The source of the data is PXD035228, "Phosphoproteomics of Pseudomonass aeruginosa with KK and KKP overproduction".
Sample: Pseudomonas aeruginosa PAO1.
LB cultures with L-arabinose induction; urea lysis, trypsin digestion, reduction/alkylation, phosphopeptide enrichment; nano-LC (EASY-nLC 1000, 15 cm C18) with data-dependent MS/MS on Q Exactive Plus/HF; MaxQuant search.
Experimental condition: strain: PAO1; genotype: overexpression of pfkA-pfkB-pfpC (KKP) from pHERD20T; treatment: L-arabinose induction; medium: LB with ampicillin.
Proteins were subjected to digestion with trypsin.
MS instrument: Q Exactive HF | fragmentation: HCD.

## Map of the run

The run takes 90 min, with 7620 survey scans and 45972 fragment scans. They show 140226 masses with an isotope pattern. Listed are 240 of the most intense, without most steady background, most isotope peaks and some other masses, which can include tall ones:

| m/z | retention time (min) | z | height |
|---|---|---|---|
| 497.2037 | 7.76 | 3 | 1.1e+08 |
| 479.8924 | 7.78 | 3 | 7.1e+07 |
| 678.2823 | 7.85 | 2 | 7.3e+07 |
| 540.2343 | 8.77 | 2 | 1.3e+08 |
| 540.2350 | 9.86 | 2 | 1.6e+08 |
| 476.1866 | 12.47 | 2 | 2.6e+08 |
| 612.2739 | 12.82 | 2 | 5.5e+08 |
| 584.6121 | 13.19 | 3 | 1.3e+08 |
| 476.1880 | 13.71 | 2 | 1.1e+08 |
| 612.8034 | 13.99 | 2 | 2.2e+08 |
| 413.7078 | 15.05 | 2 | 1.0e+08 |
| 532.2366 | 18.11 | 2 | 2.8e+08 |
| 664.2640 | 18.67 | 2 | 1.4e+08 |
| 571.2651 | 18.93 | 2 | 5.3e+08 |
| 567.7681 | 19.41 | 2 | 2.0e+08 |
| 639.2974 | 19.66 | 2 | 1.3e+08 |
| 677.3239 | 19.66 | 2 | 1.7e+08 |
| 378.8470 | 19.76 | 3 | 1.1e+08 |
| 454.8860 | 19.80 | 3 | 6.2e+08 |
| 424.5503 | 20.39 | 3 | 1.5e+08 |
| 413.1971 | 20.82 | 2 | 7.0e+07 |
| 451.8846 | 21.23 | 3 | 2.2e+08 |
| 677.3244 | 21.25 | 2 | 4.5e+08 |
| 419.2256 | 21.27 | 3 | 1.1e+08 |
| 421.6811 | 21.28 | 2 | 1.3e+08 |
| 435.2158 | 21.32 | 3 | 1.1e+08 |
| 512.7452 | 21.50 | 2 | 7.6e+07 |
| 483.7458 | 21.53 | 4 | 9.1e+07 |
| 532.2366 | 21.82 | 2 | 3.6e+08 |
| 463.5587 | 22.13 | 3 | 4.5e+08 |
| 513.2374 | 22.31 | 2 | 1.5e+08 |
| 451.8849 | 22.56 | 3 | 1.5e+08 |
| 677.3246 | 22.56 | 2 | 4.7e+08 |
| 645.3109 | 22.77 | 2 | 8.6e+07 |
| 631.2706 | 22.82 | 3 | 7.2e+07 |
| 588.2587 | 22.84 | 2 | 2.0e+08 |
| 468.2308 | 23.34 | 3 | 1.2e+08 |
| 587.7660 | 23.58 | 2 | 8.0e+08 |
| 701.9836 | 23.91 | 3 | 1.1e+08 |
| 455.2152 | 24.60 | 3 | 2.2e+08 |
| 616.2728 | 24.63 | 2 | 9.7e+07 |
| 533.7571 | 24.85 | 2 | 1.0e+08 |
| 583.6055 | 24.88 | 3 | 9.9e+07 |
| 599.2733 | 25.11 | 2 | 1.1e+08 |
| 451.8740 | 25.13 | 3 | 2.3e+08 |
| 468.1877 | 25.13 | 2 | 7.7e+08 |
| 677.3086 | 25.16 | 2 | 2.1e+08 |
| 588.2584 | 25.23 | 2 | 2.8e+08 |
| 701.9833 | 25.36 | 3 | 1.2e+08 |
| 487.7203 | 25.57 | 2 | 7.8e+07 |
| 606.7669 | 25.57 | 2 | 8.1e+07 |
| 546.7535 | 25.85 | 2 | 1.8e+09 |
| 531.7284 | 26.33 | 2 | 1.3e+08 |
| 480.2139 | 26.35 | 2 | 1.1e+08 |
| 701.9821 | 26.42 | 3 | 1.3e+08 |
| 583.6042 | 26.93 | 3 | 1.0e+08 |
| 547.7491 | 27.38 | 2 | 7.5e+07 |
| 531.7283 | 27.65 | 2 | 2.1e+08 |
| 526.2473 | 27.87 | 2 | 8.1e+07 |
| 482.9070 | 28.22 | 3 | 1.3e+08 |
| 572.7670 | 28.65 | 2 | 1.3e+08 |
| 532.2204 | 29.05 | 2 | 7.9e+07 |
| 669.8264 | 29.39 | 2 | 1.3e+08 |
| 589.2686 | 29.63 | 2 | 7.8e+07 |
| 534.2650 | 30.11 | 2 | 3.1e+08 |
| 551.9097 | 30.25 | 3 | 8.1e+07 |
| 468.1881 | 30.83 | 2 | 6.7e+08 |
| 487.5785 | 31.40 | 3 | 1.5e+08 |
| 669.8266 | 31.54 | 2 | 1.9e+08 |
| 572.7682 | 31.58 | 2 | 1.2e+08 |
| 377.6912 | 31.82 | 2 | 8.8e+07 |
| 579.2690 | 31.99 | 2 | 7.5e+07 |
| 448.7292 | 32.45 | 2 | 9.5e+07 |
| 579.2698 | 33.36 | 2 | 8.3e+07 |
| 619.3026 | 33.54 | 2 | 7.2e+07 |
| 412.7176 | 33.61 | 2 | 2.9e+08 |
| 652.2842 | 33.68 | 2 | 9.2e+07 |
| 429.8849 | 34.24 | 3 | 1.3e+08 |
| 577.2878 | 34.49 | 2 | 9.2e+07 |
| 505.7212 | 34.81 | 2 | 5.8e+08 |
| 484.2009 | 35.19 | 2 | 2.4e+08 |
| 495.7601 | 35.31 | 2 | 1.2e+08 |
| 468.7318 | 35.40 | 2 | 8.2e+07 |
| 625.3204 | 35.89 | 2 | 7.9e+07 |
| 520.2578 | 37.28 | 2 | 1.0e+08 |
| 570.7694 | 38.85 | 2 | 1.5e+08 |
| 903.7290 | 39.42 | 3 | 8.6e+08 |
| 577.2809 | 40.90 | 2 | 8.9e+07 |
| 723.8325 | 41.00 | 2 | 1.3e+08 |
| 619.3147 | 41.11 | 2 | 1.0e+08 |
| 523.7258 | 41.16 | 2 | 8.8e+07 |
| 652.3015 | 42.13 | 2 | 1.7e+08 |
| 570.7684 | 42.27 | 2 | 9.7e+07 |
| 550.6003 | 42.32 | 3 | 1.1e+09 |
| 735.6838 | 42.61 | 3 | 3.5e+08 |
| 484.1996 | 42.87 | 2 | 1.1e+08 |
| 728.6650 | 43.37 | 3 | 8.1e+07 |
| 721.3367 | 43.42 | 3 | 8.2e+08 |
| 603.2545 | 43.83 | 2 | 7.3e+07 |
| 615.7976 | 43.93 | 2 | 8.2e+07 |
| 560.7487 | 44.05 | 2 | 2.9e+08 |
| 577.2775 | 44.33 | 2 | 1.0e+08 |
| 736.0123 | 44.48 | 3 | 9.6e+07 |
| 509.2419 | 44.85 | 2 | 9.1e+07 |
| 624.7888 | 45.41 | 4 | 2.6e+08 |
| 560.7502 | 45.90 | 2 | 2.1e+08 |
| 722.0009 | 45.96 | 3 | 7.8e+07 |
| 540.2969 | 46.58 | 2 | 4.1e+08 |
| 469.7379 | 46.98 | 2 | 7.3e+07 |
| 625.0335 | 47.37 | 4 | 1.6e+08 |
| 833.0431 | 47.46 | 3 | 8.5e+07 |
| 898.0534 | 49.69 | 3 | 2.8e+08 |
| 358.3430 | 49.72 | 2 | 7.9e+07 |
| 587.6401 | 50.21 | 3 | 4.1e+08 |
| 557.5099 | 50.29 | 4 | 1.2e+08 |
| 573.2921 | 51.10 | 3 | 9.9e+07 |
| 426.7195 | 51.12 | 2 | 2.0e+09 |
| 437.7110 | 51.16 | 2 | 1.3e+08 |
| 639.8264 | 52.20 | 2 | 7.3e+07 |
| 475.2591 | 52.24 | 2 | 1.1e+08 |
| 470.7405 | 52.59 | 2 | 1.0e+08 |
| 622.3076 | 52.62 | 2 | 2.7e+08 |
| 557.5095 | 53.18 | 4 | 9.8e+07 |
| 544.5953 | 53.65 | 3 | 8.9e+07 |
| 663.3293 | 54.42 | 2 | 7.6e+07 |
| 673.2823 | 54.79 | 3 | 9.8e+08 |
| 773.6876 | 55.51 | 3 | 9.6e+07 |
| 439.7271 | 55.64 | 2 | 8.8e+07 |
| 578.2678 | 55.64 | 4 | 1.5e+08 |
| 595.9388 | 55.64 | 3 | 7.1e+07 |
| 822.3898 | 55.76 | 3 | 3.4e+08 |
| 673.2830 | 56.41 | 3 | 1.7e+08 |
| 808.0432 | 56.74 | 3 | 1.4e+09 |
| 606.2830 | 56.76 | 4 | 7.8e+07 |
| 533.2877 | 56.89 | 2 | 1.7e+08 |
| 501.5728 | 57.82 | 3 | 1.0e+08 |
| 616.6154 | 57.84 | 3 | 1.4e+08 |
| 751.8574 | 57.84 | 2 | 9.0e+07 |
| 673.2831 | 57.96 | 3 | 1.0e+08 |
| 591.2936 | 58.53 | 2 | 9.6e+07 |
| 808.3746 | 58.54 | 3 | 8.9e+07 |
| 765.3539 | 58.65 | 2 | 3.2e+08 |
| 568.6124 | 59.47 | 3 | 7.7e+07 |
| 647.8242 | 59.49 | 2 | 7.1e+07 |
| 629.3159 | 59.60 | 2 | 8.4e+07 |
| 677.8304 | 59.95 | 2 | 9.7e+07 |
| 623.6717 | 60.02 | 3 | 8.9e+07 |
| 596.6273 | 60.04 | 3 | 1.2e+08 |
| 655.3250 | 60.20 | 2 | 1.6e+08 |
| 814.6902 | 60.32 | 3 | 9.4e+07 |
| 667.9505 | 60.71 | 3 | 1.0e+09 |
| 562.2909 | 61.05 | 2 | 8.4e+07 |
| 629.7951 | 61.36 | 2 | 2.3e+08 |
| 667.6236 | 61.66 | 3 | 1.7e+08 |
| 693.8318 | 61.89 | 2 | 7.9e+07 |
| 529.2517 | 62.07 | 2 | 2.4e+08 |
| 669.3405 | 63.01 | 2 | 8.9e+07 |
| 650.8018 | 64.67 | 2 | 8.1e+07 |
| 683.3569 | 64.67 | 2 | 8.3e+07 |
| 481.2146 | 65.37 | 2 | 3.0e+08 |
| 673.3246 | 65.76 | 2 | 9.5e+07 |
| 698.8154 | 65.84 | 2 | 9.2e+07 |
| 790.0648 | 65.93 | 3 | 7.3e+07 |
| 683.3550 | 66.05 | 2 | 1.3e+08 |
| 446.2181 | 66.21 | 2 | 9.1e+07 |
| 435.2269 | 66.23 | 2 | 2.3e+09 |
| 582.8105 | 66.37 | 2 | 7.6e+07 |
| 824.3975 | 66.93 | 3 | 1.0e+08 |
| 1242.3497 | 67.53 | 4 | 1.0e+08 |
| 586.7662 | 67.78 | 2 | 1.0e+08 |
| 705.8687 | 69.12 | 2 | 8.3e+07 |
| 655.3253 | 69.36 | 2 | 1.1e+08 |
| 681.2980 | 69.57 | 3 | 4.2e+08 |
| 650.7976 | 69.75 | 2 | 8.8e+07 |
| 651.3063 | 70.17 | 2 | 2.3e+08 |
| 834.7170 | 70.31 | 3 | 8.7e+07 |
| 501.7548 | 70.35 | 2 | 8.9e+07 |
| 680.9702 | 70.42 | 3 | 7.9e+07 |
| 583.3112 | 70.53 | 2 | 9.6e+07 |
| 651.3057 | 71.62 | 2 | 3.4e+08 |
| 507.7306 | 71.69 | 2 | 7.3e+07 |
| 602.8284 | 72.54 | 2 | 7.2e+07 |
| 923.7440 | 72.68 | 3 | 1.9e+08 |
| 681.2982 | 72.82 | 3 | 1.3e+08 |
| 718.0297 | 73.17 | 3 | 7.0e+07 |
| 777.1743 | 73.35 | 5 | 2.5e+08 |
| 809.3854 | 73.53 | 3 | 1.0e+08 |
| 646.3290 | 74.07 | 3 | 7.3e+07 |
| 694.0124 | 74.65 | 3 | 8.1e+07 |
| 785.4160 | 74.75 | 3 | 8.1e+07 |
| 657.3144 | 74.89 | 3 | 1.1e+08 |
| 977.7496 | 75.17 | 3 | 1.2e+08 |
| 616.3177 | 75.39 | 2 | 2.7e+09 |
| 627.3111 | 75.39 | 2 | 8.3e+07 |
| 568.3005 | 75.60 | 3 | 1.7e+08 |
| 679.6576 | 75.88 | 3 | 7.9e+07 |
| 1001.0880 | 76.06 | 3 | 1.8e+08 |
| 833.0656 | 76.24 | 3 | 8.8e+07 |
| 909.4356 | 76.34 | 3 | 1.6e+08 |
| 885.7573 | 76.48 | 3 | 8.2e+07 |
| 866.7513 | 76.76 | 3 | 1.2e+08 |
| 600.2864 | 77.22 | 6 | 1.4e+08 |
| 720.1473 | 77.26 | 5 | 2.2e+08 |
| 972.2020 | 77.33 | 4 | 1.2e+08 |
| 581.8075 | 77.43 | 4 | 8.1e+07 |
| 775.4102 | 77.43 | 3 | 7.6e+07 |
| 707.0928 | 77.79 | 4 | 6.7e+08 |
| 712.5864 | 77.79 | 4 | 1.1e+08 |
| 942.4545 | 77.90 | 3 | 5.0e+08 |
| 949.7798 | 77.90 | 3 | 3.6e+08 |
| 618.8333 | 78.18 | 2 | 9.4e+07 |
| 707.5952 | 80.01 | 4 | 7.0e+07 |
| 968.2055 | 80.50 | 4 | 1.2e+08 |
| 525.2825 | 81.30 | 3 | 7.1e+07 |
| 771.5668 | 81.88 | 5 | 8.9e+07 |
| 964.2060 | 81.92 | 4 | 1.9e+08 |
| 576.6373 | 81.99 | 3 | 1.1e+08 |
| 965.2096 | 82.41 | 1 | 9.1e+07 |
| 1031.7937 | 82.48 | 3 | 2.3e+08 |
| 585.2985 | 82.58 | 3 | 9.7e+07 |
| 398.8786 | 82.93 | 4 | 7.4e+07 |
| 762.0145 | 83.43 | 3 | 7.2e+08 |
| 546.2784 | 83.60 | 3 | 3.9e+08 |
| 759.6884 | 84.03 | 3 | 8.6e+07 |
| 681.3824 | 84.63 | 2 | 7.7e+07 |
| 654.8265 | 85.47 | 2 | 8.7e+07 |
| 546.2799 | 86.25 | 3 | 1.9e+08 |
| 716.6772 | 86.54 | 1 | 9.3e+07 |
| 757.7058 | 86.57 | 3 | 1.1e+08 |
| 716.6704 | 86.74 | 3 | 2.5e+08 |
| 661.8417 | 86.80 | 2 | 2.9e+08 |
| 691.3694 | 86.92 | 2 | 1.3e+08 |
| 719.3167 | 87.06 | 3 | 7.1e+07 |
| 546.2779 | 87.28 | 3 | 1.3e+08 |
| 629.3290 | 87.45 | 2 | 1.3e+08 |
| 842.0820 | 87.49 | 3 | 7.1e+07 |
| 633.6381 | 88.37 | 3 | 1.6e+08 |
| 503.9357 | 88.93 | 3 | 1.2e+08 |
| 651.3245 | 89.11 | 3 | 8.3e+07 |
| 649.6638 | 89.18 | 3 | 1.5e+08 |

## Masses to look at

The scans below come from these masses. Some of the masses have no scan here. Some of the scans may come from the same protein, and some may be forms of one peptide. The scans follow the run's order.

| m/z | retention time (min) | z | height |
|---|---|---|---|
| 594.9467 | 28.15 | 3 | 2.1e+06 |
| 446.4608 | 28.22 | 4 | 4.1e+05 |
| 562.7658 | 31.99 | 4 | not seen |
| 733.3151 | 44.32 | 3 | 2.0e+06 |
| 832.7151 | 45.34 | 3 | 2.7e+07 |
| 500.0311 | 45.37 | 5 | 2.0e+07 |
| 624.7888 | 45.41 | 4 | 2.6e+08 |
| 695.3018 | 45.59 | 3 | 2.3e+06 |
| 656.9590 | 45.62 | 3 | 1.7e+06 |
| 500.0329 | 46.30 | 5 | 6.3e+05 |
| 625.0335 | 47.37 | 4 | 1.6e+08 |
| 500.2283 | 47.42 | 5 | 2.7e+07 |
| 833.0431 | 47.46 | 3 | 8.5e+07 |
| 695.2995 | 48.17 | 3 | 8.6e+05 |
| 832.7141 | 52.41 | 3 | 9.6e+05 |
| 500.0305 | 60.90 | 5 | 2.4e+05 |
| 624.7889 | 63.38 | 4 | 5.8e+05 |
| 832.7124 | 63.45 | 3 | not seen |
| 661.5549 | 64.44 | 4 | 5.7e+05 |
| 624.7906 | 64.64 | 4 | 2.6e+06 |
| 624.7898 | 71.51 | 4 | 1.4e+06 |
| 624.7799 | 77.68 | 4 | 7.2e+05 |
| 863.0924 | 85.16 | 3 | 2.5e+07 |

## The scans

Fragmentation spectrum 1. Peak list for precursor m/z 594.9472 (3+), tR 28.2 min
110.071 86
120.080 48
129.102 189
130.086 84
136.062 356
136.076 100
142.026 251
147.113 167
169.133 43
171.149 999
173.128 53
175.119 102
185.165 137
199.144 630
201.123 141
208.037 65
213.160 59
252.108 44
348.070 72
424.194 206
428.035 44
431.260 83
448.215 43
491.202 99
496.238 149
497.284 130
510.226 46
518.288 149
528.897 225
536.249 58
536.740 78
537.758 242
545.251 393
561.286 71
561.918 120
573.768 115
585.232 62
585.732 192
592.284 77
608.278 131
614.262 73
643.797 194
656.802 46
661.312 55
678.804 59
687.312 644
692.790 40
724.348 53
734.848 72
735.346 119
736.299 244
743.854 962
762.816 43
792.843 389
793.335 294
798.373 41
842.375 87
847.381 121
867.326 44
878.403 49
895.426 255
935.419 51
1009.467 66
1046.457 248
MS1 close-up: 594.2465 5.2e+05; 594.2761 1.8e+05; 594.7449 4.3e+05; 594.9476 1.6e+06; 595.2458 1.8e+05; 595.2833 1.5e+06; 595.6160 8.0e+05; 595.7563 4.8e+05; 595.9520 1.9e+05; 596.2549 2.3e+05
Rank 1: VVISAS[Phospho]HNPHDDNGIK
Confidence: confident, 99%
Protein: Phosphoglucosamine mutase (glmM, Q9HV50)
Fragment annotation: immonium H (110.07), y1-H2O (129.10), y1-NH3 (130.09), y1 (147.11), a2 (171.15), internal-IS-CO (173.13), internal-VI-CO (185.17), b2 (199.14), internal-IS (201.12), internal-VI (213.16), internal-HN (252.11), y4 (431.26), y8++ (448.22), y13+++ (491.20), y14+++ (528.90), y15+++ (561.92), y10++ (573.77), y11-H3PO4++ (608.28), y12-H3PO4++ (643.80), y6 (661.31), y13-H3PO4++ (687.31), y12++ (692.79), y13++ (736.30), y14-H3PO4++ (743.85), y14++ (792.84), y7 (798.37), y15++ (842.38), y8-NH3 (878.40), y8 (895.43), y9 (1009.47)

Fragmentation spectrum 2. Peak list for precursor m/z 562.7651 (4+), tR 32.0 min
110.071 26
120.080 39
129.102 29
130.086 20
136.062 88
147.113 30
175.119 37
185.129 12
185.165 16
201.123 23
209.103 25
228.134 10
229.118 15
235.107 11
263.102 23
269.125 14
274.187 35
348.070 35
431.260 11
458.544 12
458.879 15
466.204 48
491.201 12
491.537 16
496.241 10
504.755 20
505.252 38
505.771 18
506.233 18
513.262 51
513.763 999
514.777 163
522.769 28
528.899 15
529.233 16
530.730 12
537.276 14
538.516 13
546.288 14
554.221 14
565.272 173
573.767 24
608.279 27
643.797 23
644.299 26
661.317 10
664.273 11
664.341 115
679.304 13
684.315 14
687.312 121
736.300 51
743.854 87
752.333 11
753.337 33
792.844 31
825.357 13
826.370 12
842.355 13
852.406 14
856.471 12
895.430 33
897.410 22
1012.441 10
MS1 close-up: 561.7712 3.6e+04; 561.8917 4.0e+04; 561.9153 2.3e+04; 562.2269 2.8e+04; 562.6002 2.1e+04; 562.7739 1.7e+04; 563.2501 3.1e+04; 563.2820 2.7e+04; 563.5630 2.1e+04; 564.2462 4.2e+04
Relative to scan 1, the neutral mass is about 465.21 Da heavier. Shared peaks include scan 1's y4, y6, y8, y10++, y13++, y13+++, y14++ and y14+++. Shifted by that mass: that scan's b2 to 664.34 (b7 here).
Rank 1: HAEAGVVISAS[Phospho]HNPHDDNGIK
Confidence: probable, 95%
Protein: Phosphoglucosamine mutase (glmM, Q9HV50)
Fragment annotation: immonium H (110.07), y1-H2O (129.10), y1-NH3 (130.09), y1 (147.11), b2 (209.10), internal-AGV (228.13), y4 (431.26), b5 (466.20), y13+++ (491.20), y13+++ isotope (491.54), y14+++ (528.90), y14+++ isotope (529.23), a6 (537.28), y5 (546.29), b6 (565.27), y10++ (573.77), y11-H3PO4++ (608.28), y12-H3PO4++ (643.80), y12-H3PO4++ isotope (644.30), y6 (661.32), b7 (664.34), y13-H3PO4++ (687.31), y13++ (736.30), y14-H3PO4++ (743.85), y14++ (792.84), y8 (895.43)

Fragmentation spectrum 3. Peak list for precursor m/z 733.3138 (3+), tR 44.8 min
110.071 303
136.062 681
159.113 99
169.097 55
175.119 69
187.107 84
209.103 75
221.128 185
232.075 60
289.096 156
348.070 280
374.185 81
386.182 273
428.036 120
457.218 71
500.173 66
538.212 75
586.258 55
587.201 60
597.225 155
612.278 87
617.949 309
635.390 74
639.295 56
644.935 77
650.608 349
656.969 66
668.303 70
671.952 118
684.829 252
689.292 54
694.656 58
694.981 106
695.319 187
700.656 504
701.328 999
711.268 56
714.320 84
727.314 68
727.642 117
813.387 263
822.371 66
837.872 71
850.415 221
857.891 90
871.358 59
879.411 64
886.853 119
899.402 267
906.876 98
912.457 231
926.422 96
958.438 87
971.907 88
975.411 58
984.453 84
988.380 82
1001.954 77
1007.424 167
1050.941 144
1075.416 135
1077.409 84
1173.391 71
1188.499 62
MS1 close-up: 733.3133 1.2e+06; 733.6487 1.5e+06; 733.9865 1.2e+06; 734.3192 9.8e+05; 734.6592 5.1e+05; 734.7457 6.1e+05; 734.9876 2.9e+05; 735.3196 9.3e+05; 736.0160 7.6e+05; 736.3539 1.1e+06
Rank 1: TFHAEAGVVISAS[Phospho]HNPHDDN
Confidence: probable, 85%
Alternatives: TFHAEAGVVIS[Phospho]ASHNPHDDN - unlikely, 10%
Protein: Phosphoglucosamine mutase (glmM, Q9HV50)
Fragment annotation (first sequence): immonium H (110.07), a2 (221.13), b3 (386.18), b4 (457.22), y4 (500.17), y10-H3PO4++ (538.21), b5 (586.26), y10++ (587.20), y5 (597.23), y18+++ (650.61), precursor-H3PO4+++ (700.66), y6 (711.27), b7 (714.32), precursor-H2O+++ (727.31), precursor-NH3+++ (727.64), b8 (813.39), y16-H3PO4++ (822.37), y17-H3PO4++ (857.89), y16++ (871.36), y17++ (906.88), b9 (912.46), y18-H3PO4++ (926.42), y18++ (975.41), b19-H3PO4++ (984.45), y9-H3PO4 (988.38), y10-H3PO4 (1075.42), y10 (1173.39), y11-H3PO4 (1188.50)

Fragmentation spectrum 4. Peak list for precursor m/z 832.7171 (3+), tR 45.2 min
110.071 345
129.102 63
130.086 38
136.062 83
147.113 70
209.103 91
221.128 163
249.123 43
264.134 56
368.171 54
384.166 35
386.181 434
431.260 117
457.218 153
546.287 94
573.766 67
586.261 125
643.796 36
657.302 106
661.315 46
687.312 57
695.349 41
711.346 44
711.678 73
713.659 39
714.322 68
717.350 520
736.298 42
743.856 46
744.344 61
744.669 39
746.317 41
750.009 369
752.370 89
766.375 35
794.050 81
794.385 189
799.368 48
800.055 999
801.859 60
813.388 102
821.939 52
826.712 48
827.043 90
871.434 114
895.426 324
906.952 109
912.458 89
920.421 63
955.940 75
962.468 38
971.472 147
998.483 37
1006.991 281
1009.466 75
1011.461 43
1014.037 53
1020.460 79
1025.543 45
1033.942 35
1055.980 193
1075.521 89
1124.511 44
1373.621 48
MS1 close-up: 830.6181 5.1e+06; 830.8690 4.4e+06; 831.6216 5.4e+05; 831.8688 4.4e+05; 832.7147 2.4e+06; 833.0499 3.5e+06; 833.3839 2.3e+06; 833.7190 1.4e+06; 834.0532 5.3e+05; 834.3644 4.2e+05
Relative to scan 2, this peptide measures about 248.10 Da heavier. The peaks in common include that scan's y1, y4, y5, y6, y8, y10++ and y13++. Moved by the same mass: that scan's b6 to 813.39 (b8 here), b7 to 912.46 (b9 here).
Rank 1: TFHAEAGVVISAS[Phospho]HNPHDDNGIK
Confidence: likely, 70%
Alternatives: TFHAEAGVVIS[Phospho]ASHNPHDDNGIK - unlikely, 25%
Protein: Phosphoglucosamine mutase (glmM, Q9HV50)
Fragment annotation (first sequence): immonium H (110.07), y1-H2O (129.10), y1-NH3 (130.09), y1 (147.11), internal-HA (209.10), a2 (221.13), b2 (249.12), b3-H2O (368.17), b3 (386.18), y4 (431.26), b4 (457.22), y5 (546.29), y10++ (573.77), b5 (586.26), y12-H3PO4++ (643.80), b6 (657.30), y6 (661.32), y13-H3PO4++ (687.31), b14-H3PO4++ (695.35), b7 (714.32), y13++ (736.30), y14-H3PO4++ (743.86), y21+++ (750.01), b15-H3PO4++ (752.37), precursor-H3PO4+++ (800.06), b8 (813.39), precursor-H2O+++ (826.71), precursor-NH3+++ (827.04), y17-H3PO4++ (871.43), y8 (895.43), y18-H3PO4++ (906.95), b9 (912.46), y17++ (920.42), y18++ (955.94), y19-H3PO4++ (971.47), y20-H3PO4++ (1006.99), y9 (1009.47), y19-H2O++ (1011.46), y19++ (1020.46), b10 (1025.54), y20++ (1055.98), y21-H3PO4++ (1075.52), y21++ (1124.51), y13-H3PO4 (1373.62)

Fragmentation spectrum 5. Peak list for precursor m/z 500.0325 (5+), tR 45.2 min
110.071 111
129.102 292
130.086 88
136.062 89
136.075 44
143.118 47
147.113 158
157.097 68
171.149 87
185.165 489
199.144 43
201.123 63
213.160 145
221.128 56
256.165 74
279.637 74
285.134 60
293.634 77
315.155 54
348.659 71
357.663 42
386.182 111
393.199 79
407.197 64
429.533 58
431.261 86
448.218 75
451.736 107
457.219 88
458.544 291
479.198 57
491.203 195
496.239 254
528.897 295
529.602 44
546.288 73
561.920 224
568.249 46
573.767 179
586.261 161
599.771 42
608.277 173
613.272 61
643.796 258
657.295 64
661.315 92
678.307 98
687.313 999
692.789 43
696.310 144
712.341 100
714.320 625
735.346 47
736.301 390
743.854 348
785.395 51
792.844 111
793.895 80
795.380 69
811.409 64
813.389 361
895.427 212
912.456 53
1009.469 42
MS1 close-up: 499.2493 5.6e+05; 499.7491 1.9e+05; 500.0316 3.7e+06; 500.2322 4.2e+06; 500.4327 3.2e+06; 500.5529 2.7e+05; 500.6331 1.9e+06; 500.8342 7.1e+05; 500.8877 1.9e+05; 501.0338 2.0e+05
Against scan 2, the neutral mass is about 248.09 Da heavier. Shared peaks include scan 2's y5, y6, y8, y10++, y13++, y13+++, y14++ and y14+++. Shifted by that mass: that scan's b7 to 912.46 (b9 here).
Rank 1: TFHAEAGVVISAS[Phospho]HNPHDDNGIK
Confidence: confident, 99%
Protein: Phosphoglucosamine mutase (glmM, Q9HV50)
Fragment annotation: immonium H (110.07), y1-H2O (129.10), y1-NH3 (130.09), y1 (147.11), internal-GV (157.10), internal-VV-CO (171.15), internal-VI-CO (185.17), internal-VV (199.14), internal-IS (201.12), internal-VI (213.16), a2 (221.13), internal-GVV (256.17), internal-FH (285.13), b5++ (293.63), b7-H2O++ (348.66), b7++ (357.66), b3 (386.18), b8++ (407.20), y4 (431.26), y8++ (448.22), b4 (457.22), y13+++ (491.20), y14+++ (528.90), y5 (546.29), y15+++ (561.92), b5-H2O (568.25), y10++ (573.77), b5 (586.26), y11-H3PO4++ (608.28), y12-H3PO4++ (643.80), b6 (657.30), y6 (661.32), y13-H3PO4++ (687.31), y12++ (692.79), b7-H2O (696.31), b7 (714.32), y13++ (736.30), y14-H3PO4++ (743.85), a8 (785.40), y14++ (792.84), b8-H2O (795.38), b8 (813.39), y8 (895.43), b9 (912.46), y9 (1009.47)

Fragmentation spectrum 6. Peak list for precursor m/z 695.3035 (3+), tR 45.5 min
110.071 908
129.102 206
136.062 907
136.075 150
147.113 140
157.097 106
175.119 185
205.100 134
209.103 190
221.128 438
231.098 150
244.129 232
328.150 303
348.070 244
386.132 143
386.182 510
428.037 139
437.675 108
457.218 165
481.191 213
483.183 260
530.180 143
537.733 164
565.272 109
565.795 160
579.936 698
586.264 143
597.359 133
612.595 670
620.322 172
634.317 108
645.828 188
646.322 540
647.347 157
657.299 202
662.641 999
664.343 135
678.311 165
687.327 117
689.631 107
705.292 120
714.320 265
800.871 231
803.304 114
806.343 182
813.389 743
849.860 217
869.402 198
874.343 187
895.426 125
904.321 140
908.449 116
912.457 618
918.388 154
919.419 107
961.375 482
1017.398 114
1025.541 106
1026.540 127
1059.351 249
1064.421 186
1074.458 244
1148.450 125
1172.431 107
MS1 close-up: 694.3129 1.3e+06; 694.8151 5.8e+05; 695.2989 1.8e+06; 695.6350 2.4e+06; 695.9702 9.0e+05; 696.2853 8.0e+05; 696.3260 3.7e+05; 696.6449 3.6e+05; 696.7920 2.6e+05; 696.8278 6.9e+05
Compared with scan 3, the neutral mass is about 114.03 Da lighter. Recurring here: that scan's b3, b4, b5, b7, b8 and b9. Shifted by that mass, divided by the ion's charge: scan 3's y4 to 386.13 (y3 here), y5 to 483.18 (y4 here), y10 to 1059.35 (y9 here), y10++ to 530.18 (y9++ here), y17++ to 849.86 (y16++ here).
Rank 1: TFHAEAGVVISAS[Phospho]HNPHDD
Confidence: confident, 99%
Protein: Phosphoglucosamine mutase (glmM, Q9HV50)
Fragment annotation: immonium H (110.07), internal-GV-CO (129.10), internal-GV (157.10), internal-HA (209.10), a2 (221.13), y3 (386.13), b3 (386.18), y8-H3PO4++ (437.68), b4 (457.22), y9-H3PO4++ (481.19), y4 (483.18), y9++ (530.18), y10-H3PO4++ (537.73), b5 (586.26), y17+++ (612.60), b6 (657.30), precursor-H3PO4+++ (662.64), precursor-NH3+++ (689.63), y13-H2O++ (705.29), b7 (714.32), y16-H3PO4++ (800.87), y7-H3PO4 (803.30), b8 (813.39), y16++ (849.86), y17-H3PO4++ (869.40), y8-H3PO4 (874.34), b9 (912.46), y17++ (918.39), y9-H3PO4 (961.38), b10 (1025.54), b10 isotope (1026.54), y9 (1059.35), y10-H3PO4 (1074.46), y10 (1172.43)

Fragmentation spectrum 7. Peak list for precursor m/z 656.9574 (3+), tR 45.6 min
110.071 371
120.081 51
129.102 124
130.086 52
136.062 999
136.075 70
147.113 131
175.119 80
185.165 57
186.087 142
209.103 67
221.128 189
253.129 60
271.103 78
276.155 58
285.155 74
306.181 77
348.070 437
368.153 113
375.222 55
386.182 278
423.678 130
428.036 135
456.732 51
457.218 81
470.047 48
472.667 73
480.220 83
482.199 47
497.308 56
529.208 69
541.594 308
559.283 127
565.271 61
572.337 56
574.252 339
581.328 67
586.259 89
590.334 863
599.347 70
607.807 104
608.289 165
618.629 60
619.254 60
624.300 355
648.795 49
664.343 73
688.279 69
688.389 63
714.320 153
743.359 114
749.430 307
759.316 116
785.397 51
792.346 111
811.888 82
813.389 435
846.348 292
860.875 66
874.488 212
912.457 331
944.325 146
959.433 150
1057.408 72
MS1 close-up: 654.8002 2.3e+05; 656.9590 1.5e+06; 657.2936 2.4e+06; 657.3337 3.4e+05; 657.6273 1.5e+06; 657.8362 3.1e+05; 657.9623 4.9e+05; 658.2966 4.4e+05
Relative to scan 6, the neutral mass is about 115.04 Da lighter. Shared peaks include scan 6's b3, b4, b5, b7, b8 and b9. Shifted by that mass, divided by the ion's charge: scan 6's y4 to 368.15 (y3 here), y9 to 944.33 (y8 here), y9++ to 472.67 (y8++ here), y10 to 1057.41 (y9 here), y16++ to 792.35 (y15++ here).
Rank 1: TFHAEAGVVISAS[Phospho]HNPHD
Confidence: probable, 95%
Protein: Phosphoglucosamine mutase (glmM, Q9HV50)
Fragment annotation: immonium H (110.07), immonium F (120.08), internal-HA (209.10), a2 (221.13), y2 (271.10), y3 (368.15), b3 (386.18), y8-H3PO4++ (423.68), b9++ (456.73), b4 (457.22), y8++ (472.67), y9-H3PO4++ (480.22), y4 (482.20), y9++ (529.21), y16+++ (574.25), b5 (586.26), y5 (619.25), precursor-H3PO4+++ (624.30), y6-H3PO4 (688.28), b7 (714.32), y15-H3PO4++ (743.36), y7-H3PO4 (759.32), a8 (785.40), y15++ (792.35), y16-H3PO4++ (811.89), b8 (813.39), y8-H3PO4 (846.35), y16++ (860.88), b9 (912.46), y8 (944.33), y9-H3PO4 (959.43), y9 (1057.41)

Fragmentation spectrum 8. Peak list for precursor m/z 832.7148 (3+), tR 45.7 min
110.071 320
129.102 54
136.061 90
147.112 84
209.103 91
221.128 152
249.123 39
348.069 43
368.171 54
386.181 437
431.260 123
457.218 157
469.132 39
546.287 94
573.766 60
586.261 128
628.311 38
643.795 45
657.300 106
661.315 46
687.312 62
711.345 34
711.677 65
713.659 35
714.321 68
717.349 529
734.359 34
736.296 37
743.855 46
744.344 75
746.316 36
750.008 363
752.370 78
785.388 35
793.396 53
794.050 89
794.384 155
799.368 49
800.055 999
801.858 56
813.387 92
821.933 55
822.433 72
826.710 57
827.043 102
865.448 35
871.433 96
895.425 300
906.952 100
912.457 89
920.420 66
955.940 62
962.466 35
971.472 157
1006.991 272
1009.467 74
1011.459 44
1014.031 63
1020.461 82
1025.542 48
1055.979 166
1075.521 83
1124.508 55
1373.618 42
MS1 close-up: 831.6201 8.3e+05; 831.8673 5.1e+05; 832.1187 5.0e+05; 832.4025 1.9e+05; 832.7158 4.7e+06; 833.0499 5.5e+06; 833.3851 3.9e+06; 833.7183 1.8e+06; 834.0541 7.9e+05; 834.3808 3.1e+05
The same neutral mass as scan 5, at another charge and at about the same time. Shared peaks include scan 5's y1, y4, y5, y6, y8, y9, y10++ and y13++.
Rank 1: TFHAEAGVVISAS[Phospho]HNPHDDNGIK
Confidence: likely, 75%
Alternatives: TFHAEAGVVIS[Phospho]ASHNPHDDNGIK - unlikely, 20%
Protein: Phosphoglucosamine mutase (glmM, Q9HV50)
Fragment annotation (first sequence): immonium H (110.07), y1-H2O (129.10), y1 (147.11), internal-HA (209.10), a2 (221.13), b2 (249.12), b3-H2O (368.17), b3 (386.18), y4 (431.26), b4 (457.22), y5 (546.29), y10++ (573.77), b5 (586.26), y12-H3PO4++ (643.80), b6 (657.30), y6 (661.32), y13-H3PO4++ (687.31), b7 (714.32), y13++ (736.30), y14-H3PO4++ (743.86), y21+++ (750.01), b15-H3PO4++ (752.37), a8 (785.39), precursor-H3PO4+++ (800.06), b8 (813.39), precursor-H2O+++ (826.71), precursor-NH3+++ (827.04), y17-H3PO4++ (871.43), y8 (895.43), y18-H3PO4++ (906.95), b9 (912.46), y17++ (920.42), y18++ (955.94), y19-H3PO4++ (971.47), y20-H3PO4++ (1006.99), y9 (1009.47), y19-H2O++ (1011.46), y19++ (1020.46), b10 (1025.54), y20++ (1055.98), y21-H3PO4++ (1075.52), y21++ (1124.51), y13-H3PO4 (1373.62)

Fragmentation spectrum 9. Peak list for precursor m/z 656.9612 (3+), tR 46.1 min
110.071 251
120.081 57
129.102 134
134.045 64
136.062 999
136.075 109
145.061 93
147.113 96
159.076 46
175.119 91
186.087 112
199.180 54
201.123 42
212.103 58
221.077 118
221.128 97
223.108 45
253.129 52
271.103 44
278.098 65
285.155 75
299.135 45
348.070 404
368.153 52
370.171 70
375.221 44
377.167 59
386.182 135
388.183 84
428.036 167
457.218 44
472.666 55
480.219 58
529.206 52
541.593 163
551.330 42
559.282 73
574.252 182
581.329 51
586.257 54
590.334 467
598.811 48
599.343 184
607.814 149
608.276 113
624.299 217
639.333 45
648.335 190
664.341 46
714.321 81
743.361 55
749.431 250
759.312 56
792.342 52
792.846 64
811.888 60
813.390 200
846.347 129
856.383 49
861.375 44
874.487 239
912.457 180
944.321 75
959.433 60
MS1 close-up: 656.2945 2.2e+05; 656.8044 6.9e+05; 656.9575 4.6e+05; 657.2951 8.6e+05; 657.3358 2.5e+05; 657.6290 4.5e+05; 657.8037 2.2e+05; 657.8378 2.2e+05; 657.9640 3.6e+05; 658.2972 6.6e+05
The same precursor as scan 7. Recurring here: scan 7's b9, y2, y3, y8, y8++, y9++, y15++ and y16+++.
Rank 1: TFHAEAGVVISAS[Phospho]HNPHD
Confidence: probable, 85%
Alternatives: TFHAEAGVVIS[Phospho]ASHNPHD - unlikely, 10%
Protein: Phosphoglucosamine mutase (glmM, Q9HV50)
Fragment annotation (first sequence): immonium H (110.07), immonium F (120.08), y1 (134.05), a2 (221.13), y2 (271.10), y3 (368.15), b3 (386.18), b4 (457.22), y8++ (472.67), y9-H3PO4++ (480.22), y9++ (529.21), y16+++ (574.25), b5 (586.26), precursor-H3PO4+++ (624.30), b7 (714.32), y15-H3PO4++ (743.36), y7-H3PO4 (759.31), y15++ (792.34), b15-NH3++ (792.85), y16-H3PO4++ (811.89), b8 (813.39), y8-H3PO4 (846.35), b9 (912.46), y8 (944.32), y9-H3PO4 (959.43)

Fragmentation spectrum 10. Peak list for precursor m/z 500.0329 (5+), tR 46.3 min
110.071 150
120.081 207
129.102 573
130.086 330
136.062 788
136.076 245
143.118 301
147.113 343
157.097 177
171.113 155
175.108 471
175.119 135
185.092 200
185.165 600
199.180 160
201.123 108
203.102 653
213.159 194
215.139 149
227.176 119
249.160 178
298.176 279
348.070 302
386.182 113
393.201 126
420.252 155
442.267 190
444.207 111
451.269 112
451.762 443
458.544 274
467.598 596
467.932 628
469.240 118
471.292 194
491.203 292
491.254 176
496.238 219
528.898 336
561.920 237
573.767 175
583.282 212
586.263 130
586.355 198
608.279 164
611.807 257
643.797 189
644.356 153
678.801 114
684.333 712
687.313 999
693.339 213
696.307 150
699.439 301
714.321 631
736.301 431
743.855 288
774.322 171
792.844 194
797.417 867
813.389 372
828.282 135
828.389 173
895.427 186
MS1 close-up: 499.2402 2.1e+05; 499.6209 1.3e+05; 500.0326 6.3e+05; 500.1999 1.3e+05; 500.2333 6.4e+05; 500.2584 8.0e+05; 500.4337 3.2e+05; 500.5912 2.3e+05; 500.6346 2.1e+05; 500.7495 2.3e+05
Same precursor as scan 5. Shared peaks include that scan's y1, y8, y10++, y13++, y13+++, y14++, y14+++ and y15+++.
Rank 1: TFHAEAGVVISAS[Phospho]HNPHDDNGIK
Confidence: confident, 98%
Protein: Phosphoglucosamine mutase (glmM, Q9HV50)
Fragment annotation: immonium H (110.07), immonium F (120.08), y1-H2O (129.10), y1-NH3 (130.09), y1 (147.11), b3 (386.18), y13+++ (491.20), y9-H2O++ (496.24), y14+++ (528.90), y15+++ (561.92), y10++ (573.77), b5 (586.26), y11-H3PO4++ (608.28), y12-H3PO4++ (643.80), y13-H3PO4++ (687.31), b7-H2O (696.31), b7 (714.32), y13++ (736.30), y14-H3PO4++ (743.86), y14++ (792.84), b8 (813.39), y8 (895.43)

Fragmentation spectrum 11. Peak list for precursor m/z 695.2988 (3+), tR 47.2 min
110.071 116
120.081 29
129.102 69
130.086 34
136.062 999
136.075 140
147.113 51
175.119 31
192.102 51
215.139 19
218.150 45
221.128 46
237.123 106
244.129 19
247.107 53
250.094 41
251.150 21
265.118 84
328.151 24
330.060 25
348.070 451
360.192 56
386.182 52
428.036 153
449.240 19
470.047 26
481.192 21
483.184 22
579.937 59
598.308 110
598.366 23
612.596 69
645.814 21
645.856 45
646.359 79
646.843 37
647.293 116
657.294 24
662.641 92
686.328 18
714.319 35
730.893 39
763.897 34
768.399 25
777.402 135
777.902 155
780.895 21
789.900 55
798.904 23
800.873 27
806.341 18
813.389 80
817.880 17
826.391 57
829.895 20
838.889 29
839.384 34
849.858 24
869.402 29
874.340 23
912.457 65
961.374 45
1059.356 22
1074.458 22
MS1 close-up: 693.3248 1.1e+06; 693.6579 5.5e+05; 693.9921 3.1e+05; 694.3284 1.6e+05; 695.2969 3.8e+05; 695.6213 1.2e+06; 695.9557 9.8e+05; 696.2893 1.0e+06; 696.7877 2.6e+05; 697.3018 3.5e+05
Same precursor as scan 6, but 2 min later. The peaks in common include scan 6's b6, b7, b8, b9, y4, y9, y16++ and y17+++.
Rank 1: TFHAEAGVVISAS[Phospho]HNPHDD
Confidence: probable, 85%
Alternatives: TFHAEAGVVIS[Phospho]ASHNPHDD - unlikely, 15%
Protein: Phosphoglucosamine mutase (glmM, Q9HV50)
Fragment annotation (first sequence): immonium H (110.07), immonium F (120.08), a2 (221.13), b3 (386.18), y9-H3PO4++ (481.19), y4 (483.18), y17+++ (612.60), b6 (657.29), precursor-H3PO4+++ (662.64), a7 (686.33), b7 (714.32), y16-H3PO4++ (800.87), b8 (813.39), y16++ (849.86), y17-H3PO4++ (869.40), y8-H3PO4 (874.34), b9 (912.46), y9-H3PO4 (961.37), y9 (1059.36), y10-H3PO4 (1074.46)

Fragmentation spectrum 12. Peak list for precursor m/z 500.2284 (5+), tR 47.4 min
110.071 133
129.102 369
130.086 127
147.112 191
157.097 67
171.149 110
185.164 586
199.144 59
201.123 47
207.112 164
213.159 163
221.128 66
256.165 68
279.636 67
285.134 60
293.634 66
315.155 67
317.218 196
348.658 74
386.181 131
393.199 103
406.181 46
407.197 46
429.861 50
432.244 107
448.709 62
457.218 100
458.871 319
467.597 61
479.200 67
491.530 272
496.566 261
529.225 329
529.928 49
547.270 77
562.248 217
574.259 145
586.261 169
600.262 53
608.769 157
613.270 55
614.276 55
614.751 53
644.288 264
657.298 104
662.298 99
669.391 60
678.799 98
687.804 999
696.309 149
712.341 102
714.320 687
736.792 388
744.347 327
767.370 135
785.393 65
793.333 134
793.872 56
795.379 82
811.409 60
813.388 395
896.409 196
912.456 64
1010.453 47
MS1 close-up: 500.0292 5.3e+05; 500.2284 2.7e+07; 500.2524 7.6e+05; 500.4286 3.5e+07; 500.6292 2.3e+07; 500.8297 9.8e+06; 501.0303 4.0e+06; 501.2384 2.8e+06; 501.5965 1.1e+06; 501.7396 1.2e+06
Relative to scan 10, this peptide measures about 0.98 Da heavier. Shared peaks include scan 10's b3, b5, b7, b8 and y1. Moved by the same mass, divided by the ion's charge: scan 10's y8 to 896.41, y10++ to 574.26, y13++ to 736.79, y13+++ to 491.53, y14++ to 793.33.
Rank 1: TFHAEAGVVISAS[Phospho]HNPHDDN[Deamidated]GIK
Confidence: probable, 90%
Protein: Phosphoglucosamine mutase (glmM, Q9HV50)
Fragment annotation: immonium H (110.07), y1-H2O (129.10), y1-NH3 (130.09), y1 (147.11), internal-GV (157.10), internal-VV-CO (171.15), internal-VI-CO (185.16), internal-VV (199.14), internal-IS (201.12), internal-VI (213.16), a2 (221.13), internal-GVV (256.17), internal-FH (285.13), b5++ (293.63), y3 (317.22), b7-H2O++ (348.66), b3 (386.18), b8++ (407.20), y4 (432.24), y8++ (448.71), b4 (457.22), y13+++ (491.53), y14+++ (529.23), y5 (547.27), y15+++ (562.25), y10++ (574.26), b5 (586.26), y11-H3PO4++ (608.77), y17+++ (614.28), y6-H2O (644.29), b6 (657.30), y6 (662.30), y13-H3PO4++ (687.80), b7-H2O (696.31), b7 (714.32), y13++ (736.79), a8 (785.39), y14++ (793.33), b8-H2O (795.38), b8 (813.39), y8 (896.41), b9 (912.46), y9 (1010.45)

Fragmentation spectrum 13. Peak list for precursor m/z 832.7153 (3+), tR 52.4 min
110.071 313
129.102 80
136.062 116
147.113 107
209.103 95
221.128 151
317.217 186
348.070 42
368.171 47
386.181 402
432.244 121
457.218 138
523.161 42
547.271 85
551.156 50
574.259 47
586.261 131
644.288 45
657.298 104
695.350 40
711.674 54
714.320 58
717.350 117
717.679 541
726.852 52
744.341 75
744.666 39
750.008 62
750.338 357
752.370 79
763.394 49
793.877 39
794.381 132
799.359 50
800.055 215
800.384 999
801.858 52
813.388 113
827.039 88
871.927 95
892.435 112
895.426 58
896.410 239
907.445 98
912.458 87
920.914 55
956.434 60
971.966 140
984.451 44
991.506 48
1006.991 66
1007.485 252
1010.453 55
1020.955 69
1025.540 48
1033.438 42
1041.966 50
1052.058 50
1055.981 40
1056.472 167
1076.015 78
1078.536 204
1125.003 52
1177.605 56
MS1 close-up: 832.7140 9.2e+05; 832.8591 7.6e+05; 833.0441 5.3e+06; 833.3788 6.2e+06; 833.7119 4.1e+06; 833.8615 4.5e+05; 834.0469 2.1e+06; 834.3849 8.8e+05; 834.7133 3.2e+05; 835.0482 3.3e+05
Same neutral mass as scan 5, in a different charge state, but 7 min later. The peaks in common include scan 5's b4, b5, b6, b7, b8, b9, y1 and y8.
Rank 1: TFHAEAGVVISAS[Phospho]HNPHDDNGIK
Confidence: possible, 55%
Alternatives: TFHAEAGVVIS[Phospho]ASHNPHDDNGIK - possible, 40%
Protein: Phosphoglucosamine mutase (glmM, Q9HV50)
Fragment annotation (first sequence): immonium H (110.07), y1-H2O (129.10), y1 (147.11), a2 (221.13), y3 (317.22), b3-H2O (368.17), b3 (386.18), b4 (457.22), b5 (586.26), y6-NH3 (644.29), b6 (657.30), b14-H3PO4++ (695.35), b7 (714.32), b14++ (744.34), y21+++ (750.01), b15-H3PO4++ (752.37), precursor-H3PO4+++ (800.06), b8 (813.39), precursor-NH3+++ (827.04), y8 (895.43), b9 (912.46), b19-H3PO4++ (984.45), y20-H3PO4++ (1006.99), b10 (1025.54), b19++ (1033.44), y20++ (1055.98)

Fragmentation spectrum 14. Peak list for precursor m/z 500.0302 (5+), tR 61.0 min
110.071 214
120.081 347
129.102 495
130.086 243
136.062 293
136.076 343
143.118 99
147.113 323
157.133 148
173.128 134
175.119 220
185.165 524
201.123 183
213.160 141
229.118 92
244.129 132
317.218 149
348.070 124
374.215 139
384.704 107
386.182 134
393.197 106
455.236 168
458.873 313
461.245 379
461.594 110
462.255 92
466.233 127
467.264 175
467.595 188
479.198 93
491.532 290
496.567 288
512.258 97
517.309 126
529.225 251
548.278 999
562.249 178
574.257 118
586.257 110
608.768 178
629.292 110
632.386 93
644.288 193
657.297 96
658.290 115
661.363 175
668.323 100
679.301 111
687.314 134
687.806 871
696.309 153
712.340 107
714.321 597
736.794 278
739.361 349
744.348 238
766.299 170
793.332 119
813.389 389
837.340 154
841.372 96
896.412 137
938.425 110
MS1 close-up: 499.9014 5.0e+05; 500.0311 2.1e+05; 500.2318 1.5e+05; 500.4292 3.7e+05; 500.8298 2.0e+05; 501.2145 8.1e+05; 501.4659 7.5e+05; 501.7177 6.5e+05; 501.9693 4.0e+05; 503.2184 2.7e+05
The same precursor as scan 5, but 16 min later. A modification may sit on another residue here, which would move the fragments between the two sites. Recurring here: that scan's b3, b5, b6, b7, b8 and y1.
Rank 1: TFHAEAGVVIS[Phospho]ASHNPHDDNGIK
Confidence: possible, 60%
Alternatives: TFHAEAGVVISAS[Phospho]HNPHDDNGIK - unlikely, 30%
Protein: Phosphoglucosamine mutase (glmM, Q9HV50)
Fragment annotation (first sequence): immonium H (110.07), immonium F (120.08), y1-H2O (129.10), y1-NH3 (130.09), y1 (147.11), b4++ (229.12), y3 (317.22), b3 (386.18), b14+++ (496.57), b5 (586.26), y11-NH3++ (608.77), y6-NH3 (644.29), b6 (657.30), y13-H3PO4++ (687.31), b7-H2O (696.31), b7 (714.32), b14++ (744.35), b8 (813.39), b16-NH3++ (841.37)

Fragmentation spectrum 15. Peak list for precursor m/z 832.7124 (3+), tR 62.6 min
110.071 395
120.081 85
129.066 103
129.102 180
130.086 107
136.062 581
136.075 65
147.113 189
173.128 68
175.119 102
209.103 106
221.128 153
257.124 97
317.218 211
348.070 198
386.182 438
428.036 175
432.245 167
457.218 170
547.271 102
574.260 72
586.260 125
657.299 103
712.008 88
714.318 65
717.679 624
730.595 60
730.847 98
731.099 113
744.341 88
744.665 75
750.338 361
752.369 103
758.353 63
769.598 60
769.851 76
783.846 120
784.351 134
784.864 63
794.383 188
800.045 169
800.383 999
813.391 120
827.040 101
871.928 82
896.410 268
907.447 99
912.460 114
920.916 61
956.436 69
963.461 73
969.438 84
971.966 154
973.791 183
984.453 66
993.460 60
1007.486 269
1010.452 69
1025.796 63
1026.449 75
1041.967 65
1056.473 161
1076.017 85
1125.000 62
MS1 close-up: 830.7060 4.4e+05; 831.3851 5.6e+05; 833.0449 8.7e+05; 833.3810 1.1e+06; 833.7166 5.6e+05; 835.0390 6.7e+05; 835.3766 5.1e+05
Same neutral mass as scan 5, in a different charge state, but 17 min later. Recurring here: scan 5's b3, b4, b5, b6, b7, b8, b9 and y1.
Rank 1: TFHAEAGVVISAS[Phospho]HNPHDDNGIK
Confidence: possible, 50%
Alternatives: TFHAEAGVVIS[Phospho]ASHNPHDDNGIK - possible, 45%
Protein: Phosphoglucosamine mutase (glmM, Q9HV50)
Fragment annotation (first sequence): immonium H (110.07), immonium F (120.08), y1-H2O (129.10), y1-NH3 (130.09), y1 (147.11), a2 (221.13), y3 (317.22), b3 (386.18), b4 (457.22), b5 (586.26), b6 (657.30), b7 (714.32), b14++ (744.34), b15-H3PO4++ (752.37), b8 (813.39), precursor-NH3+++ (827.04), b9 (912.46), b19-H3PO4++ (984.45)

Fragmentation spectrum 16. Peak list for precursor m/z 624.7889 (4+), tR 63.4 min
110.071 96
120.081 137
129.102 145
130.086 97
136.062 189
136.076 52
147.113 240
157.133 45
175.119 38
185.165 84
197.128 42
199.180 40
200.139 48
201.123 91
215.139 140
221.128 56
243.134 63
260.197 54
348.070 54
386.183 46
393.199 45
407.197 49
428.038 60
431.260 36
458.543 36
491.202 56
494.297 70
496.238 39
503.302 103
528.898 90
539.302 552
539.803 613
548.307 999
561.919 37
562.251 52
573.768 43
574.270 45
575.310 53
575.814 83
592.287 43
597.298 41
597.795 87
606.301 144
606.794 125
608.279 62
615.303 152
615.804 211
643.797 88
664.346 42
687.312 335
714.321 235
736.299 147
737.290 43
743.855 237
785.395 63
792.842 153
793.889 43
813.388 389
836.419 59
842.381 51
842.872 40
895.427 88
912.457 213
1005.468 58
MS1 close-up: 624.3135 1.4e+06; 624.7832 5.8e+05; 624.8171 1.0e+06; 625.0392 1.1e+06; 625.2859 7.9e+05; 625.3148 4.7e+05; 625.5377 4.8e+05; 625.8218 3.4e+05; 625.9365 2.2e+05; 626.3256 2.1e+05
The same neutral mass as scan 5, at another charge, but 18 min later. The peaks in common include scan 5's y4, y8, y10++, y13++, y13+++, y14++, y14+++ and y15+++.
Rank 1: TFHAEAGVVISAS[Phospho]HNPHDDNGIK
Confidence: probable, 95%
Protein: Phosphoglucosamine mutase (glmM, Q9HV50)
Fragment annotation: immonium H (110.07), immonium F (120.08), y1-H2O (129.10), y1-NH3 (130.09), y1 (147.11), a2 (221.13), y2 (260.20), b3 (386.18), b8++ (407.20), y4 (431.26), y13+++ (491.20), y9-H2O++ (496.24), y14+++ (528.90), y15+++ (561.92), y15+++ isotope (562.25), y10++ (573.77), y10++ isotope (574.27), y11-H3PO4++ (608.28), y12-H3PO4++ (643.80), y13-H3PO4++ (687.31), b7 (714.32), y13++ (736.30), y14-H3PO4++ (743.86), a8 (785.40), y14++ (792.84), b8 (813.39), y15++ (842.38), y8 (895.43), b9 (912.46)

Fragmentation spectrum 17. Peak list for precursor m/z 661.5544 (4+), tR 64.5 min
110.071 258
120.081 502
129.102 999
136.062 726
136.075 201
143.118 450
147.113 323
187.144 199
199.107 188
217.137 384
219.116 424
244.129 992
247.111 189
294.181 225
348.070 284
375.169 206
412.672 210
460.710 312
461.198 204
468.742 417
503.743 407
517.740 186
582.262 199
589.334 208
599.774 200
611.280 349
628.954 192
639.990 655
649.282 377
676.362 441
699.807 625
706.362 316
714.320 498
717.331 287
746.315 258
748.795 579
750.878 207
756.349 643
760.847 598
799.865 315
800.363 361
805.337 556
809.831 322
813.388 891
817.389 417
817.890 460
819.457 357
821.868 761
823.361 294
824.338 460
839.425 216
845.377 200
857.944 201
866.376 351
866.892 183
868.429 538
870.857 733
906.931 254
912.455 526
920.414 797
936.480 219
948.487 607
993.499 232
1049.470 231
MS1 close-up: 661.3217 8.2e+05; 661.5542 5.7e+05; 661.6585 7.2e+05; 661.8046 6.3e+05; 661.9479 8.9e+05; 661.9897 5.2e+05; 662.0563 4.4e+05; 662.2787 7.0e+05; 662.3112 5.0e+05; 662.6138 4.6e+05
Compared with scan 10, the neutral mass is about 147.06 Da heavier. The peaks in common include scan 10's b7 and b8. Shifted by that mass, divided by the ion's charge: scan 10's y1 to 294.18 (y2 here), y13++ to 809.83 (y14++ here), y14++ to 866.38 (y15++ here).
Rank 1: TFHAEAGVVISAS[Phospho]HNPHDDNGIKF
Confidence: probable, 85%
Protein: Phosphoglucosamine mutase (glmM, Q9HV50)
Fragment annotation: immonium H (110.07), immonium F (120.08), y2 (294.18), b7 (714.32), y13-H3PO4++ (717.33), b21+++ (746.32), y14-H3PO4++ (760.85), y14++ (809.83), b8 (813.39), y15-H3PO4++ (817.39), y15-H3PO4++ isotope (817.89), y15++ (866.38), b9 (912.46)

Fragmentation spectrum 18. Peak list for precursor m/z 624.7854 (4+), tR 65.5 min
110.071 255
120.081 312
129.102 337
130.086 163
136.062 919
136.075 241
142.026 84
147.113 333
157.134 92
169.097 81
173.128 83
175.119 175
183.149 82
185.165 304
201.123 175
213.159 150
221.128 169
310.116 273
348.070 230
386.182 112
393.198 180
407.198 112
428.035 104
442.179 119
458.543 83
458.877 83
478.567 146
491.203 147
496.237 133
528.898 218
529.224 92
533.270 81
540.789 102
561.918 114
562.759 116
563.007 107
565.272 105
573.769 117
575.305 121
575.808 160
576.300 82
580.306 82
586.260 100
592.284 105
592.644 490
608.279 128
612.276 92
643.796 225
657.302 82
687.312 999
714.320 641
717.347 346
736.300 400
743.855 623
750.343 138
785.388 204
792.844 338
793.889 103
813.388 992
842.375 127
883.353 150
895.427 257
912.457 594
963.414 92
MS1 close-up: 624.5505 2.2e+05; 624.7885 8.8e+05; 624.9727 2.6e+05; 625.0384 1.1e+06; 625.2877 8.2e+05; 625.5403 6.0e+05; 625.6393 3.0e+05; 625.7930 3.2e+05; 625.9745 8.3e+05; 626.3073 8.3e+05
Same neutral mass as scan 5, at another charge, but 20 min later. Recurring here: that scan's y1, y8, y10++, y13++, y13+++, y14++, y14+++ and y15+++.
Rank 1: TFHAEAGVVISAS[Phospho]HNPHDDNGIK
Confidence: confident, 98%
Protein: Phosphoglucosamine mutase (glmM, Q9HV50)
Fragment annotation: immonium H (110.07), immonium F (120.08), y1-H2O (129.10), y1-NH3 (130.09), y1 (147.11), internal-IS-CO (173.13), internal-VI-CO (185.17), internal-IS (201.12), internal-VI (213.16), a2 (221.13), b3 (386.18), b8++ (407.20), y13+++ (491.20), y9-H2O++ (496.24), y14+++ (528.90), y15+++ (561.92), y21++++ (562.76), y21++++ isotope (563.01), y10++ (573.77), b5 (586.26), y11-H3PO4++ (608.28), y12-H3PO4++ (643.80), b6 (657.30), y13-H3PO4++ (687.31), b7 (714.32), y13++ (736.30), y14-H3PO4++ (743.86), a8 (785.39), y14++ (792.84), b8 (813.39), y15++ (842.38), y8 (895.43), b9 (912.46)

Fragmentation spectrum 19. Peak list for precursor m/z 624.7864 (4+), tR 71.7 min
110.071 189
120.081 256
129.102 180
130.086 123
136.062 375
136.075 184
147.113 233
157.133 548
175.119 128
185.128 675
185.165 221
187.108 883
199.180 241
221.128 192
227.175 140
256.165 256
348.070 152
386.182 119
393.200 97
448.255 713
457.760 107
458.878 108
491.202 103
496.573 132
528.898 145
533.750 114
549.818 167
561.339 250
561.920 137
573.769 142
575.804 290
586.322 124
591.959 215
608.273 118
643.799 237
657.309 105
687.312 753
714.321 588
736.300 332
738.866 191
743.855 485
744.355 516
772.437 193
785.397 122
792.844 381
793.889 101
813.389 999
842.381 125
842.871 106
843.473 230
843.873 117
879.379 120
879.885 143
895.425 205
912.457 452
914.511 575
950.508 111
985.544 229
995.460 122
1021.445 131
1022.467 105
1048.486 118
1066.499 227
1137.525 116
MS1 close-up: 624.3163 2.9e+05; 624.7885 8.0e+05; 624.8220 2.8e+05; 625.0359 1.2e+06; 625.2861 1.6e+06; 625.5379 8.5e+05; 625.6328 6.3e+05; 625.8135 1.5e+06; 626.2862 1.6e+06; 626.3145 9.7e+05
Same precursor as scan 18, but 6 min later. Shared peaks include that scan's y8, y10++, y13++, y13+++, y14++, y14+++, y15++ and y15+++.
Rank 1: TFHAEAGVVISAS[Phospho]HNPHDDNGIK
Confidence: probable, 95%
Protein: Phosphoglucosamine mutase (glmM, Q9HV50)
Fragment annotation: immonium H (110.07), immonium F (120.08), y1-H2O (129.10), y1-NH3 (130.09), y1 (147.11), a2 (221.13), internal-GVV (256.17), b3 (386.18), y13+++ (491.20), y14+++ (528.90), y15+++ (561.92), y10++ (573.77), y11-H3PO4++ (608.27), y12-H3PO4++ (643.80), y13-H3PO4++ (687.31), b7 (714.32), y13++ (736.30), y14-H3PO4++ (743.86), y14-H3PO4++ isotope (744.36), a8 (785.40), y14++ (792.84), b8 (813.39), y15++ (842.38), y8 (895.43), b9 (912.46)

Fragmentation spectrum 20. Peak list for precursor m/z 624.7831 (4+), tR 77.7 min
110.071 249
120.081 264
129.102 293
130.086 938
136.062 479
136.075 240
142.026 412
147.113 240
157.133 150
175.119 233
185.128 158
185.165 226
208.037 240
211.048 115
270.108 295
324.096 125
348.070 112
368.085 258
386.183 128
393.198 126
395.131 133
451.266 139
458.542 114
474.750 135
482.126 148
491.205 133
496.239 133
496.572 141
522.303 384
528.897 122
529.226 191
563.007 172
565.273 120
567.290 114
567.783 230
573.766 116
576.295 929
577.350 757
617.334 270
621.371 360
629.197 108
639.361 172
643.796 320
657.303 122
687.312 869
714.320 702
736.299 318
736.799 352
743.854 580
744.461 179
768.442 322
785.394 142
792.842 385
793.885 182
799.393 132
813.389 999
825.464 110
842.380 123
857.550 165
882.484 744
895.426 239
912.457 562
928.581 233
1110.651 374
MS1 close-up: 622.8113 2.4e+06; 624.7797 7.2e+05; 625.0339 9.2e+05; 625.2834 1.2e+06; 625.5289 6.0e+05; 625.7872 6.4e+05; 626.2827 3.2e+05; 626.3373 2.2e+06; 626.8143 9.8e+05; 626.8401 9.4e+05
The same precursor as scan 18, but 12 min later. Shared peaks include scan 18's y1, y8, y10++, y13++, y13+++, y14++, y14+++ and y15++.
Rank 1: TFHAEAGVVISAS[Phospho]HNPHDDNGIK
Confidence: likely, 80%
Alternatives: TFHAEAGVVIS[Phospho]ASHNPHDDNGIK - unlikely, 10%
Protein: Phosphoglucosamine mutase (glmM, Q9HV50)
Fragment annotation (first sequence): immonium H (110.07), immonium F (120.08), y1-H2O (129.10), y1-NH3 (130.09), y1 (147.11), b3 (386.18), y13+++ (491.21), y9-H2O++ (496.24), y14+++ (528.90), y10++ (573.77), y12-H3PO4++ (643.80), b6 (657.30), y13-H3PO4++ (687.31), b7 (714.32), y13++ (736.30), y13++ isotope (736.80), y14-H3PO4++ (743.85), a8 (785.39), y14++ (792.84), b8 (813.39), y15++ (842.38), y8 (895.43), b9 (912.46)

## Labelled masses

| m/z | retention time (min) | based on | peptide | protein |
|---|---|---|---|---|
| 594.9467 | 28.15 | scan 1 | VVISAS[Phospho]HNPHDDNGIK | glmM |
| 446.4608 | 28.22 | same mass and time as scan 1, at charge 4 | VVISAS[Phospho]HNPHDDNGIK | glmM |
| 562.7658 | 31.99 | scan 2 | HAEAGVVISAS[Phospho]HNPHDDNGIK | glmM |
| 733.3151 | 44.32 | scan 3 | TFHAEAGVVISAS[Phospho]HNPHDDN (site uncertain) | glmM |
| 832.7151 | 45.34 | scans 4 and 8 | TFHAEAGVVISAS[Phospho]HNPHDDNGIK (site uncertain) | glmM |
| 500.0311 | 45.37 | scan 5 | TFHAEAGVVISAS[Phospho]HNPHDDNGIK | glmM |
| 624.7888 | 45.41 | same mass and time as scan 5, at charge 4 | TFHAEAGVVISAS[Phospho]HNPHDDNGIK | glmM |
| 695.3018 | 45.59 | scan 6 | TFHAEAGVVISAS[Phospho]HNPHDD | glmM |
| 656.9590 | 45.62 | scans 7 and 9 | TFHAEAGVVISAS[Phospho]HNPHD | glmM |
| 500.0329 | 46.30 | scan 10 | TFHAEAGVVISAS[Phospho]HNPHDDNGIK | glmM |
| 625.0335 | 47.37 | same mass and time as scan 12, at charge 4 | TFHAEAGVVISAS[Phospho]HNPHDDN[Deamidated]GIK | glmM |
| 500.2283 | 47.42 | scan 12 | TFHAEAGVVISAS[Phospho]HNPHDDN[Deamidated]GIK | glmM |
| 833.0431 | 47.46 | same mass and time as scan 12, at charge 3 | TFHAEAGVVISAS[Phospho]HNPHDDN[Deamidated]GIK | glmM |
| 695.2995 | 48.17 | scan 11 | TFHAEAGVVISAS[Phospho]HNPHDD (site uncertain) | glmM |
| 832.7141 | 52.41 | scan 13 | TFHAEAGVVISAS[Phospho]HNPHDDNGIK (site uncertain) | glmM |
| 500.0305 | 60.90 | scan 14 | TFHAEAGVVIS[Phospho]ASHNPHDDNGIK (site uncertain) | glmM |
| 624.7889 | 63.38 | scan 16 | TFHAEAGVVISAS[Phospho]HNPHDDNGIK | glmM |
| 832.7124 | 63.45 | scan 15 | TFHAEAGVVISAS[Phospho]HNPHDDNGIK (site uncertain) | glmM |
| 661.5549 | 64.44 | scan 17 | TFHAEAGVVISAS[Phospho]HNPHDDNGIKF | glmM |
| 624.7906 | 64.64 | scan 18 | TFHAEAGVVISAS[Phospho]HNPHDDNGIK | glmM |
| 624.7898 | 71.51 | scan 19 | TFHAEAGVVISAS[Phospho]HNPHDDNGIK | glmM |
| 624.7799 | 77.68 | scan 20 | TFHAEAGVVISAS[Phospho]HNPHDDNGIK (site uncertain) | glmM |
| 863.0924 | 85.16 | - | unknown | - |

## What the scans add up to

- Scans 1, 2, 3, 4, 5, 6, 7, 8, 9, 10, 11, 12, 13, 14, 15, 16, 17, 18, 19 and 20: 7 peptides of Phosphoglucosamine mutase (glmM, Q9HV50). These scans cover residues 89-112 of its 445 residues.